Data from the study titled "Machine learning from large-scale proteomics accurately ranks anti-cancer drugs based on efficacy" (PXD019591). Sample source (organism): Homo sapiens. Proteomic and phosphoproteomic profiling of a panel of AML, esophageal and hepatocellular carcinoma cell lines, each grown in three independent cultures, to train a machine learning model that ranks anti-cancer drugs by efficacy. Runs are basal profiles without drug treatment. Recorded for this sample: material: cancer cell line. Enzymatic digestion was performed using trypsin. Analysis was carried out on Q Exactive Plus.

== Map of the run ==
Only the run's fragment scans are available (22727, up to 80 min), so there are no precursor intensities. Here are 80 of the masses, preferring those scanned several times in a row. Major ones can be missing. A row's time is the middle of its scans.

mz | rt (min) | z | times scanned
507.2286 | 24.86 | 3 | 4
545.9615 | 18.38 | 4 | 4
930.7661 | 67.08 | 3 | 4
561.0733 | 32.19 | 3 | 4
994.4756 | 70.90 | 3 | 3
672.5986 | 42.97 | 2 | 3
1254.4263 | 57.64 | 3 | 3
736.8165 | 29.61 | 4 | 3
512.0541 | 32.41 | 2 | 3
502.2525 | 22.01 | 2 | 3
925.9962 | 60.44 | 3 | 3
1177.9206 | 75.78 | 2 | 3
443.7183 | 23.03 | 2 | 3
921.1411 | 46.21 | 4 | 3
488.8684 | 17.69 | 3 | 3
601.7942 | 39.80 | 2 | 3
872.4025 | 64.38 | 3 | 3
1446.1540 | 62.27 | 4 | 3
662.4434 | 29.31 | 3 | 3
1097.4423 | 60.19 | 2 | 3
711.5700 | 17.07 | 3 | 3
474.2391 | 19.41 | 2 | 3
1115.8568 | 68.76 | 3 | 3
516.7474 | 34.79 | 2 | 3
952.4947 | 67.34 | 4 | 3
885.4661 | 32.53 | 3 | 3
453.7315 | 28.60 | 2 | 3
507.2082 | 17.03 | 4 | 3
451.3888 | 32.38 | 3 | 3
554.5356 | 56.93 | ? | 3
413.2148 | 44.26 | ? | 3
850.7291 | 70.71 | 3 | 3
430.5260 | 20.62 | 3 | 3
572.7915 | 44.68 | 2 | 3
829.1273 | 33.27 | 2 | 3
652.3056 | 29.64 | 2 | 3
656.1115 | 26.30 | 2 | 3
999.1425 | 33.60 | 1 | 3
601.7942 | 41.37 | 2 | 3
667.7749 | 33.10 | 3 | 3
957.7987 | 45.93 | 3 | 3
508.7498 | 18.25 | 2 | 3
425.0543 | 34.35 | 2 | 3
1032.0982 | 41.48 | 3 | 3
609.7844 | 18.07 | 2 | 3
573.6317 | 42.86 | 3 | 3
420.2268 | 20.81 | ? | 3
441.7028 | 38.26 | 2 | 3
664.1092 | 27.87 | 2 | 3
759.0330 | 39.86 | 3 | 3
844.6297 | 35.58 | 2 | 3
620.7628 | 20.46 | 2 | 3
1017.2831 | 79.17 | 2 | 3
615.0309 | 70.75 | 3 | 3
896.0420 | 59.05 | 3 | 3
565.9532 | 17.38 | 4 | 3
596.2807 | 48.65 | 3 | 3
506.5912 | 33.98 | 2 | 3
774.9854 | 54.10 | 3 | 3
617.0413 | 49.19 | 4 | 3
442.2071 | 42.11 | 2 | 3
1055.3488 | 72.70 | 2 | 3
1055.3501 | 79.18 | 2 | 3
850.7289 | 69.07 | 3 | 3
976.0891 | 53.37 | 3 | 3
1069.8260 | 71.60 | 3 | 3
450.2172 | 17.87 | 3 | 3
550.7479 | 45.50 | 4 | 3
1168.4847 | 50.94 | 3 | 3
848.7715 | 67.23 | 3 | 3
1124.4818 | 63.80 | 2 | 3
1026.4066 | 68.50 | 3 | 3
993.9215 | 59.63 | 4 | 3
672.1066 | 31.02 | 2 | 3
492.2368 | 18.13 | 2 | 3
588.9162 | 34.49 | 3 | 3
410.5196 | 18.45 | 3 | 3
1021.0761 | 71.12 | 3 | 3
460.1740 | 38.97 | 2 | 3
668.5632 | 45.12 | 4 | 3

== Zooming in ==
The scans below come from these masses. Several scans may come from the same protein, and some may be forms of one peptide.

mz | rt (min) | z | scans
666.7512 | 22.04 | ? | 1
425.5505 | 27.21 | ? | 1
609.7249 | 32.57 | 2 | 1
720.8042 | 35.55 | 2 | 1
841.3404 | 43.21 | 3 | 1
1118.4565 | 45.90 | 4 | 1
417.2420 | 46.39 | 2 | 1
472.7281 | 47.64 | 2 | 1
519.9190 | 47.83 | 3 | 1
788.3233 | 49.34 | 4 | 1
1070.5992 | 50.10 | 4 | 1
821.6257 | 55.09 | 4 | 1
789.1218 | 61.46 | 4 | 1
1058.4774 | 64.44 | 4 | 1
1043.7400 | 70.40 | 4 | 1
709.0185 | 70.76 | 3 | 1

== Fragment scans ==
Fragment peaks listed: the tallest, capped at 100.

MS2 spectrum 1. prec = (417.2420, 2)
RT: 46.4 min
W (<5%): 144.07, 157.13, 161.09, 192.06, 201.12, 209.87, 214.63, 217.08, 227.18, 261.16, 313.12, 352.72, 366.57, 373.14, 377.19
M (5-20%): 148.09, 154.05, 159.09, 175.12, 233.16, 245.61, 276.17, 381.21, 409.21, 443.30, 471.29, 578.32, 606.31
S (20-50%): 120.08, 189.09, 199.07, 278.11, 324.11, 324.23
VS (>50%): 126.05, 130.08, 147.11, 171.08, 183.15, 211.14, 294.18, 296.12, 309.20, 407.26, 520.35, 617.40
Ion assignments: 147.11 y1 +K; 294.18 y2 +F; 407.26 y3 +L; 520.35 y4 +L; 617.40 y5 +P; 309.20 y5^2+; 352.72 y6^2+ +S; 217.08 b2 +ES; 276.17 y2-H2O; 199.07 b2-H2O; 296.12 b3-H2O; 409.21 b4-H2O; 189.09 a2; 183.15 internal-PL-CO; 211.14 internal-PL; 227.18 internal-LL; 233.16 internal-LF-CO; 261.16 internal-LF; 324.23 internal-PLL; 471.29 internal-PLLF; 120.08 immonium F
Proposed sequence: ESPLLFK (confidence 0.95)
Source protein: Moesin (MSN, P26038)

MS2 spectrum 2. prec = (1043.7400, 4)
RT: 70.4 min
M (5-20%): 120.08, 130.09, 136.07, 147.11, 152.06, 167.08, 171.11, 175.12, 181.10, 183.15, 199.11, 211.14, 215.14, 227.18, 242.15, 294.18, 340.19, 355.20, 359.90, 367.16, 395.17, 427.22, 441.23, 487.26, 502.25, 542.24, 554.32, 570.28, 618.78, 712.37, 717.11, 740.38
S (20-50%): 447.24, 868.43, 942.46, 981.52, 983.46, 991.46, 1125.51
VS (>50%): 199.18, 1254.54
Ion assignments: none made
Proposed sequence: no peptide assigned

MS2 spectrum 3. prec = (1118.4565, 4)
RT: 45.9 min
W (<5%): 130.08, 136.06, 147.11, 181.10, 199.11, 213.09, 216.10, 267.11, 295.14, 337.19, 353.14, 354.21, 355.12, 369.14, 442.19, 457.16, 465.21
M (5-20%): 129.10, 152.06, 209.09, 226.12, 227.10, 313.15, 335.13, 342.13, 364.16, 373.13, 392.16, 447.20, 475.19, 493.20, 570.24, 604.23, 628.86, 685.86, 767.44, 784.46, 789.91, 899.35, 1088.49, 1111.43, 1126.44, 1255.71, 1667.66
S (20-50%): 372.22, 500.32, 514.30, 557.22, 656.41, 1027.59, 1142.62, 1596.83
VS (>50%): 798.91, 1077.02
Ion assignments: 147.11 y1 +K; 372.22 y3 +PQ; 500.32 y4 +K; 656.41 y6 +GV; 784.46 y7 +Q; 1027.59 y10 +GSV; 514.30 y10^2+; 1142.62 y11 +D; 685.86 y13^2+ +DL; 1596.83 y15 +PE; 798.91 y15^2+; 1077.02 y20^2+; 1088.49 y29^3+; 227.10 b2 +EP; 129.10 y1-H2O; 130.08 y1-NH3; 354.21 y3-H2O; 767.44 y7-NH3; 789.91 y15-H2O^2+; 209.09 b2-H2O; 353.14 b4-H3PO4; 199.11 a2; 213.09 internal-PD; 216.10 internal-SQ; 226.12 internal-PQ; 295.14 internal-PSQ-H2O; 313.15 internal-PSQ; 342.13 internal-EDP; 355.12 internal-ENE-H2O; 373.13 internal-ENE; 442.19 internal-EPSQ; 457.16 internal-DPED; 557.22 internal-PSQED; 570.24 internal-PEDLD
Proposed sequence: EPGS[Phospho]GTESDTS[Phospho]PDFHNQENEPSQEDPEDLDGSVQGVKPQK (confidence 0.30); EPGSGTES[Phospho]DTS[Phospho]PDFHNQENEPSQEDPEDLDGSVQGVKPQK (confidence 0.20); EPGSGT[Phospho]ESDTS[Phospho]PDFHNQENEPSQEDPEDLDGSVQGVKPQK (confidence 0.10); EPGSGTESDT[Phospho]S[Phospho]PDFHNQENEPSQEDPEDLDGSVQGVKPQK (confidence 0.10); other (confidence 0.30)
Source protein: Chromatin modification-related protein MEAF6 (MEAF6, Q9HAF1), if the peptide is right

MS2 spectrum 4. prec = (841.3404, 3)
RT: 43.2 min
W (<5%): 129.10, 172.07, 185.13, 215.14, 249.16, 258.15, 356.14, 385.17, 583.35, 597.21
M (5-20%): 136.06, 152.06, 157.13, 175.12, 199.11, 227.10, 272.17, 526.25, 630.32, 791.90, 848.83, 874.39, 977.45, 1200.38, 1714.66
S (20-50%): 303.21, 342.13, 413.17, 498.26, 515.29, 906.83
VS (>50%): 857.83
Ion assignments: 175.12 y1 +R; 303.21 y2 +K; 515.29 y4 +PD; 258.15 y4^2+; 630.32 y5 +D; 874.39 y7 +ED; 906.83 y15^2+; 185.13 b2 +AI; 526.25 b5 +PED; 1714.66 y15-H3PO4; 857.83 y15-H3PO4^2+; 157.13 a2; 498.26 a5; 199.11 internal-PE-CO; 227.10 internal-PE; 342.13 internal-PED; 356.14 internal-PEE; 413.17 internal-PEDA
Proposed sequence: AIPEDAIPEES[Phospho]GDEDEDDPDKR (confidence 0.90)
Source protein: Histone deacetylase 1 (HDAC1, Q13547)

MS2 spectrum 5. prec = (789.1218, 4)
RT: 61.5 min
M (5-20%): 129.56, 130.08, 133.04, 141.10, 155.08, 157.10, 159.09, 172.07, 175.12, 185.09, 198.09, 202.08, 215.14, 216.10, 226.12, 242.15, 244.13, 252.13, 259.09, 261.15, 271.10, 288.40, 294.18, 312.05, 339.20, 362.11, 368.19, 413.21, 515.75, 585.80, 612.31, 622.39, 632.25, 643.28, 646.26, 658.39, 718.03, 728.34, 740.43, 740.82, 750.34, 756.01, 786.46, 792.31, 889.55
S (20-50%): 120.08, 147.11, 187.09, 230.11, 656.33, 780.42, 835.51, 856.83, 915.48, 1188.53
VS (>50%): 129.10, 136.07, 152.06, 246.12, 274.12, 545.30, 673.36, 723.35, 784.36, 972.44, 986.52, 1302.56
Ion assignments: 147.11 y1 +K; 261.15 y2 +N; 545.30 y5 +GNI; 673.36 y6 +Q; 915.48 y8 +EI; 986.52 y9 +A; 202.08 b2 +NS; 362.11 b3 +C[Carbamidomethyl]; 646.26 b11^2+; 792.31 b13^2+ +YE; 856.83 b14^2+ +E; 129.10 y1-H2O; 244.13 y2-NH3; 656.33 y6-NH3; 413.21 internal-IQGN; 133.04 immonium C(cam)
Proposed sequence: NSC[Carbamidomethyl]ISEEERDAYEELLTQAEIQGNINK (confidence 0.90)
Source protein: Ras GTPase-activating-like protein IQGAP2 (IQGAP2, Q13576)

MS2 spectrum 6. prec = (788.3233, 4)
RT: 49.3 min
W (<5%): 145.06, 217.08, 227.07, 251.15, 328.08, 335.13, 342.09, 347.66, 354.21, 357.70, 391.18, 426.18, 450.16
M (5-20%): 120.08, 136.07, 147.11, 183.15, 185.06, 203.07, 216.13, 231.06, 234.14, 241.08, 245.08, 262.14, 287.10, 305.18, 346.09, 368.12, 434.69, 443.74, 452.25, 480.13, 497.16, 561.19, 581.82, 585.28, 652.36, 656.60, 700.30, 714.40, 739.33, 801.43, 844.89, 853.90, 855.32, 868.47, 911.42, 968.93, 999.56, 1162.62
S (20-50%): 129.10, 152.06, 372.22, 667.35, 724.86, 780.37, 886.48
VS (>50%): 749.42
Ion assignments: 147.11 y1 +K; 234.14 y2 +S; 305.18 y3 +A; 452.25 y4 +F; 652.36 y6 +SL; 749.42 y7 +P; 886.48 y8 +H; 443.74 y8^2+; 999.56 y9 +L; 1162.62 y10 +Y; 581.82 y10^2+; 667.35 y12^2+ +GN; 724.86 y13^2+ +D; 853.90 y15^2+ +EE; 911.42 y16^2+ +D; 968.93 y17^2+ +D; 216.13 b2 +KS; 372.22 b4 +GV; 855.32 b8; 129.10 y1-H2O; 868.47 y8-H2O; 780.37 y14-H2O^2+; 844.89 y15-H2O^2+; 354.21 b4-H2O; 145.06 internal-SG; 203.07 internal-DD-CO; 217.08 internal-ED-CO; 227.07 internal-ED-H2O; 231.06 internal-DD; 245.08 internal-ED; 251.15 internal-LH; 287.10 internal-DGN; 335.13 internal-GNY; 346.09 internal-DDD; 450.16 internal-DGNY; 120.08 immonium F
Proposed sequence: KSGVSS[Phospho]DNEDDDDEEDGNYLHPSLFASK (confidence 0.50); KSGVS[Phospho]SDNEDDDDEEDGNYLHPSLFASK (confidence 0.30); KS[Phospho]GVSSDNEDDDDEEDGNYLHPSLFASK (confidence 0.15)
Source protein: Splicing factor, suppressor of white-apricot homolog (SFSWAP, Q12872)

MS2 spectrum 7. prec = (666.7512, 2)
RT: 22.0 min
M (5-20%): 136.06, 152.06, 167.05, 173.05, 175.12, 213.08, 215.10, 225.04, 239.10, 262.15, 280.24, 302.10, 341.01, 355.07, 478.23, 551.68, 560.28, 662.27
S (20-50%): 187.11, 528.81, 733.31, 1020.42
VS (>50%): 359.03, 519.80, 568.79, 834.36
Ion assignments: 175.12 y1 +R; 262.15 y2 +S; 478.23 y4 +SE; 215.10 b2 +VD; 662.27 y6-H3PO4; 733.31 y7-H3PO4; 834.36 y8-H3PO4; 1020.42 y10-H3PO4; 187.11 a2; 302.10 internal-DGE
Proposed sequence: VDGETAS[Phospho]DSESR (confidence 0.98)
Source protein: Phosphatidate cytidylyltransferase 2 (CDS2, O95674)

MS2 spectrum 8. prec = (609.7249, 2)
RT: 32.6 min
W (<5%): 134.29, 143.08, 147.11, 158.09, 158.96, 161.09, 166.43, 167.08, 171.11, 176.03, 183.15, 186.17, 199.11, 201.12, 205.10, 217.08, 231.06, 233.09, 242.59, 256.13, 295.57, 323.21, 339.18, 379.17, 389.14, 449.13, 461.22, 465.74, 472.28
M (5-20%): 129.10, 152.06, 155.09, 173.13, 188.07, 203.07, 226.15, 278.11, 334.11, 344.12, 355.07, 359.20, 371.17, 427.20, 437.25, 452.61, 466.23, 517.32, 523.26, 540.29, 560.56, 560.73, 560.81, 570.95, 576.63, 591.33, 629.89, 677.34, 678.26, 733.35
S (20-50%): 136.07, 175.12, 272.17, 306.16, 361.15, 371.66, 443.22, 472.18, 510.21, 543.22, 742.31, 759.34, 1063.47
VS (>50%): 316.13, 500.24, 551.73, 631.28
Ion assignments: 175.12 y1 +R; 306.16 y2 +M; 443.22 y3 +H; 500.24 y4 +G; 631.28 y5 +M; 759.34 y6 +Q; 158.09 y1-NH3; 742.31 y6-NH3; 371.66 y6-NH3^2+; 560.73 p-H3PO4^2+
Proposed sequence: ES[Phospho]YQMGHMR (confidence 0.75); ESY[Phospho]QMGHMR (confidence 0.25)
Source protein: Disintegrin and metalloproteinase domain-containing protein 10 (ADAM10, O14672)

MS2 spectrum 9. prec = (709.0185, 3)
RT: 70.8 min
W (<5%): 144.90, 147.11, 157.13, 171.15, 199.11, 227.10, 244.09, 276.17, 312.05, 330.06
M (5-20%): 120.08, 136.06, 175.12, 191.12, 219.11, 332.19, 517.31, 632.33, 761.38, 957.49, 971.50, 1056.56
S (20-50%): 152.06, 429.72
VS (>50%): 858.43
Ion assignments: 175.12 y1 +R; 276.17 y2 +T; 517.31 y4 +QL; 632.33 y5 +D; 761.38 y6 +E; 858.43 y7 +P; 429.72 y7^2+; 957.49 y8 +V; 1056.56 y9 +V; 219.11 b2 +AF; 332.19 b3 +L; 971.50 b10-H3PO4; 191.12 a2; 199.11 internal-PE-CO; 227.10 internal-PE; 244.09 internal-DQ; 120.08 immonium F
Proposed sequence: AFLASLS[Phospho]PAMVVPEDQLTR (confidence 0.85); AFLAS[Phospho]LSPAMVVPEDQLTR (confidence 0.15)
Source protein: DNA replication factor Cdt1 (CDT1, Q9H211)

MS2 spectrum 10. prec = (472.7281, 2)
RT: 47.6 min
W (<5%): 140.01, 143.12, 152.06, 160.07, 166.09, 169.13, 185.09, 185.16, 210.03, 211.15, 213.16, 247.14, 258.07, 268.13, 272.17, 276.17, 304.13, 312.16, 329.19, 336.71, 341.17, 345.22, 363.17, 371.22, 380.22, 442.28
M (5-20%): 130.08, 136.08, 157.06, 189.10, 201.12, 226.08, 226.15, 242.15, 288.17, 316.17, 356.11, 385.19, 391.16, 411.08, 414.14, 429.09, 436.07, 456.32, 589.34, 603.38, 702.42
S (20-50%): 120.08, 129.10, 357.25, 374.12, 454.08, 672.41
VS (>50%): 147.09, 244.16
Ion assignments: 244.16 y2 +PK; 357.25 y3 +L; 456.32 y4 +V; 603.38 y5 +F; 226.15 y2-H2O; 672.41 y6-H3PO4; 336.71 y6-H3PO4^2+; 380.22 y7-H3PO4^2+; 157.06 b2-H2O; 391.16 b4-H3PO4; 414.14 internal-S[Phospho]FV; 120.08 immonium F
Proposed sequence: SSS[Phospho]FVLPK (confidence 0.90); SS[Phospho]SFVLPK (confidence 0.10)
Source protein: Ras and Rab interactor 2 (RIN2, Q8WYP3)

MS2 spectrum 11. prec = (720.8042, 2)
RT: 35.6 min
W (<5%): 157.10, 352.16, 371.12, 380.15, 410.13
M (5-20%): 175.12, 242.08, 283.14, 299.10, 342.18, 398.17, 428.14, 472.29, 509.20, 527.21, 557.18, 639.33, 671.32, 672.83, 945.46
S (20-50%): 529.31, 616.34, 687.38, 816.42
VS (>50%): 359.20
Ion assignments: 175.12 y1 +R; 359.20 y3 +PS; 472.29 y4 +I; 529.31 y5 +G; 616.34 y6 +S; 687.38 y7 +A; 816.42 y8 +E; 945.46 y9 +E; 157.10 b2 +VG; 342.18 y3-NH3; 283.14 b4-H3PO4; 398.17 b5-H3PO4; 527.21 b6-H3PO4
Proposed sequence: VGGS[Phospho]DEEASGIPSR (confidence 0.99)
Source protein: Suppressor of SWI4 1 homolog (PPAN, Q9NQ55)

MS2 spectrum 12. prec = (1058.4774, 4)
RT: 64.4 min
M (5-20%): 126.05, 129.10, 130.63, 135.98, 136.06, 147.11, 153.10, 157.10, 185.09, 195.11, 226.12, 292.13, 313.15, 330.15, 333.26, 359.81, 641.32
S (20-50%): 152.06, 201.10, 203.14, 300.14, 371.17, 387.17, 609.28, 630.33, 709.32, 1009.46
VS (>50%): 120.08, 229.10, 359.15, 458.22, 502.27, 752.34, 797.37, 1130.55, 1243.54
Ion assignments: none made
Proposed sequence: no reliable match

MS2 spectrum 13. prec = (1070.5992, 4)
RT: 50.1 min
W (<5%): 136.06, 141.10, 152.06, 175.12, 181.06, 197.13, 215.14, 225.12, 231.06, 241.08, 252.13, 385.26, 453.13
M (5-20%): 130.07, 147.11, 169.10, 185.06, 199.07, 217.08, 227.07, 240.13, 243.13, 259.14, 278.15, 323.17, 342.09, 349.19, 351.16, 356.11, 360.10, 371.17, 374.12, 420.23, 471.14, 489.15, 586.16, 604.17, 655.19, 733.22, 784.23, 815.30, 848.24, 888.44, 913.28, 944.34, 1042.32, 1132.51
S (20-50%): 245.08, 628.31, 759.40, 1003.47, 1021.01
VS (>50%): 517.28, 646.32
Ion assignments: 147.11 y1 +K; 278.15 y2 +M; 349.19 y3 +A; 420.23 y4 +A; 517.28 y5 +P; 259.14 y5^2+; 646.32 y6 +E; 759.40 y7 +I; 888.44 y8 +E; 1003.47 y9 +D; 1132.51 y10 +E; 655.19 b5; 784.23 b6 +E; 913.28 b7 +E; 1042.32 b8 +E; 628.31 y6-H2O; 240.13 b2-H2O; 815.30 b7-H3PO4; 944.34 b8-H3PO4; 141.10 internal-PA-CO; 169.10 internal-PA; 215.14 internal-EI-CO; 217.08 internal-ED-CO; 225.12 internal-EI-H2O; 227.07 internal-ED-H2O; 231.06 internal-DD; 243.13 internal-EI; 245.08 internal-ED; 342.09 internal-EDD-H2O; 356.11 internal-DEE-H2O; 360.10 internal-EDD; 371.17 internal-PAAM; 374.12 internal-DEE; 489.15 internal-EEDD
Proposed sequence: KEDS[Phospho]DEEEDDDS[Phospho]EEDEEDDEDEDEDEDEIEPAAMK (confidence 0.90)
Source protein: Nucleolin (NCL, P19338)

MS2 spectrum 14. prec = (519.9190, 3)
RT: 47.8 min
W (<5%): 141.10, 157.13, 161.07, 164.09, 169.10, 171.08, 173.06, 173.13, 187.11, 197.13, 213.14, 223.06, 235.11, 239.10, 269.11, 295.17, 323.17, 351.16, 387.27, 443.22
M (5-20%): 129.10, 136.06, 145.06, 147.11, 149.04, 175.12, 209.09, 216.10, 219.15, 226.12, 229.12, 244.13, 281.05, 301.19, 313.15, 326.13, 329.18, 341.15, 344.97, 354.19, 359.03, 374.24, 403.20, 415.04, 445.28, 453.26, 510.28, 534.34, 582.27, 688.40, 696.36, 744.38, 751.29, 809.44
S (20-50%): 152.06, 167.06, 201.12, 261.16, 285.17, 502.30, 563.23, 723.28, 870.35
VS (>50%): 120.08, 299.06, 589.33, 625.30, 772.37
Ion assignments: 147.11 y1 +K; 261.16 y2 +N; 374.24 y3 +L; 445.28 y4 +A; 502.30 y5 +G; 589.33 y6 +S; 295.17 y6^2+; 688.40 y7 +V; 285.17 b2 +RQ; 723.28 b6; 870.35 b7 +F; 129.10 y1-H2O; 244.13 y2-NH3; 354.19 b3-H3PO4; 453.26 b4-H3PO4; 510.28 b5-H3PO4; 625.30 b6-H3PO4; 313.15 b6-H3PO4^2+; 772.37 b7-H3PO4; 145.06 internal-SG; 169.10 internal-VS-H2O; 173.06 internal-GD; 187.11 internal-VS; 216.10 internal-SGA; 329.18 internal-SGAL; 120.08 immonium F
Proposed sequence: RQS[Phospho]VGDFVSGALNK (confidence 0.99)
Source protein: Rho GTPase-activating protein 11A (ARHGAP11A, Q6P4F7)

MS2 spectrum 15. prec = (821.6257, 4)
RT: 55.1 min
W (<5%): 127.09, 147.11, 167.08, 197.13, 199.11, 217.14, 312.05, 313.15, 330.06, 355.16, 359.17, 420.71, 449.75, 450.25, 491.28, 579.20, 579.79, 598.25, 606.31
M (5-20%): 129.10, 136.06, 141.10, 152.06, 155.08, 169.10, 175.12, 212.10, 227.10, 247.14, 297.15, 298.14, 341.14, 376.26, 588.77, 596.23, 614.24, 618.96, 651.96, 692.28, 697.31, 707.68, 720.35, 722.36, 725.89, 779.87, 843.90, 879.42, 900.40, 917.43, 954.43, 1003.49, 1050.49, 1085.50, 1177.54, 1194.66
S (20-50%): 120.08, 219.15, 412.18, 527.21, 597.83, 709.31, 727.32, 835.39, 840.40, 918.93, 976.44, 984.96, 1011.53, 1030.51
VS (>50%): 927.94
Ion assignments: 147.11 y1 +K; 376.26 y3 +KT; 491.28 y4 +D; 606.31 y5 +D; 720.35 y6 +N; 247.14 b2 +FV; 129.10 y1-H2O; 917.43 y8-H3PO4; 1030.51 y9-H3PO4; 579.79 y10-H3PO4^2+; 722.36 y13-H3PO4^2+; 779.87 y14-H3PO4^2+; 843.90 y15-H3PO4^2+; 879.42 y16-H3PO4^2+; 927.94 y17-H3PO4^2+; 984.96 y18-H3PO4^2+; 1050.49 y19-H3PO4^2+; 219.15 a2; 297.15 internal-PAQ; 298.14 internal-PAE; 359.17 internal-LMN; 412.18 internal-PAEN; 527.21 internal-PAEND; 598.25 internal-PAQDGE; 614.24 internal-PAENDS; 120.08 immonium F
Proposed sequence: FVPAENDSILMNPAQDGEVQLS[Phospho]QNDDKTK (confidence 0.99)
Source protein: TP53-binding protein 1 (TP53BP1, Q12888)

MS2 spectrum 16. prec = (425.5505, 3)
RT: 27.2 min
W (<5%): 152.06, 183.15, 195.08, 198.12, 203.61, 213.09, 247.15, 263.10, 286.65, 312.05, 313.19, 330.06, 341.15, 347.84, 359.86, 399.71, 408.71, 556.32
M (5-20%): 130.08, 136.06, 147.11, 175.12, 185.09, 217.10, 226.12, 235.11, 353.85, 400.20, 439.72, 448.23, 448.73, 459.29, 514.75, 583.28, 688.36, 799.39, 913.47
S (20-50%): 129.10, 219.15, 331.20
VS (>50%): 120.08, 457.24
Ion assignments: 147.11 y1 +K; 331.20 y3 +PS; 459.29 y4 +K; 688.36 y6 +ND; 408.71 y7^2+ +Q; 913.47 y8 +P; 457.24 y8^2+; 514.75 y9^2+ +D; 247.15 b2 +VF; 129.10 y1-H2O; 130.08 y1-NH3; 313.19 y3-H2O; 799.39 y7-NH3; 399.71 y7-H2O^2+; 400.20 y7-NH3^2+; 448.23 y8-H2O^2+; 448.73 y8-NH3^2+; 219.15 a2; 185.09 internal-PS; 198.12 internal-PQ-CO; 213.09 internal-DP; 226.12 internal-PQ; 235.11 internal-FD-CO; 263.10 internal-FD; 341.15 internal-DPQ; 583.28 internal-PQNDK; 120.08 immonium F
Proposed sequence: VFDPQNDKPSK (confidence 0.99)
Source protein: Actin-related protein 2/3 complex subunit 3 (ARPC3, O15145)

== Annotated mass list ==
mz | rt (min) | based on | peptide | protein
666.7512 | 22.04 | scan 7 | VDGETAS[Phospho]DSESR | CDS2
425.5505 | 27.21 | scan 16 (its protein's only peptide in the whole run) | VFDPQNDKPSK | ARPC3 (rests on one peptide)
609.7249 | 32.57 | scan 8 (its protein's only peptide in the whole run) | ES[Phospho]YQMGHMR (site uncertain) | ADAM10 (rests on one peptide)
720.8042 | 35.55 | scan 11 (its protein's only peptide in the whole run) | VGGS[Phospho]DEEASGIPSR | PPAN (rests on one peptide)
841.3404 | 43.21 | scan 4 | AIPEDAIPEES[Phospho]GDEDEDDPDKR | HDAC1
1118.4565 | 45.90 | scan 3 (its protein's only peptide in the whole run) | EPGS[Phospho]GTESDTS[Phospho]PDFHNQENEPSQEDPEDLDGSVQGVKPQK (only a guess) | MEAF6, if the peptide is right (rests on one peptide)
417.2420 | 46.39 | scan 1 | ESPLLFK | MSN
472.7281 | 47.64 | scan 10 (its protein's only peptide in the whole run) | SSS[Phospho]FVLPK (site uncertain) | RIN2 (rests on one peptide)
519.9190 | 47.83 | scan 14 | RQS[Phospho]VGDFVSGALNK | ARHGAP11A
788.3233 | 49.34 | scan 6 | KSGVSS[Phospho]DNEDDDDEEDGNYLHPSLFASK (site uncertain) | SFSWAP
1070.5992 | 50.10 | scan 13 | KEDS[Phospho]DEEEDDDS[Phospho]EEDEEDDEDEDEDEDEIEPAAMK | NCL
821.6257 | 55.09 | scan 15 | FVPAENDSILMNPAQDGEVQLS[Phospho]QNDDKTK | TP53BP1
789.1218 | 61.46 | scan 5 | NSC[Carbamidomethyl]ISEEERDAYEELLTQAEIQGNINK | IQGAP2
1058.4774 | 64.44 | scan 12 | unassigned | -
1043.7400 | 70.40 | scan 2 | unassigned | -
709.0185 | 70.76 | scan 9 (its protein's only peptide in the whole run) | AFLASLS[Phospho]PAMVVPEDQLTR (site uncertain) | CDT1 (rests on one peptide)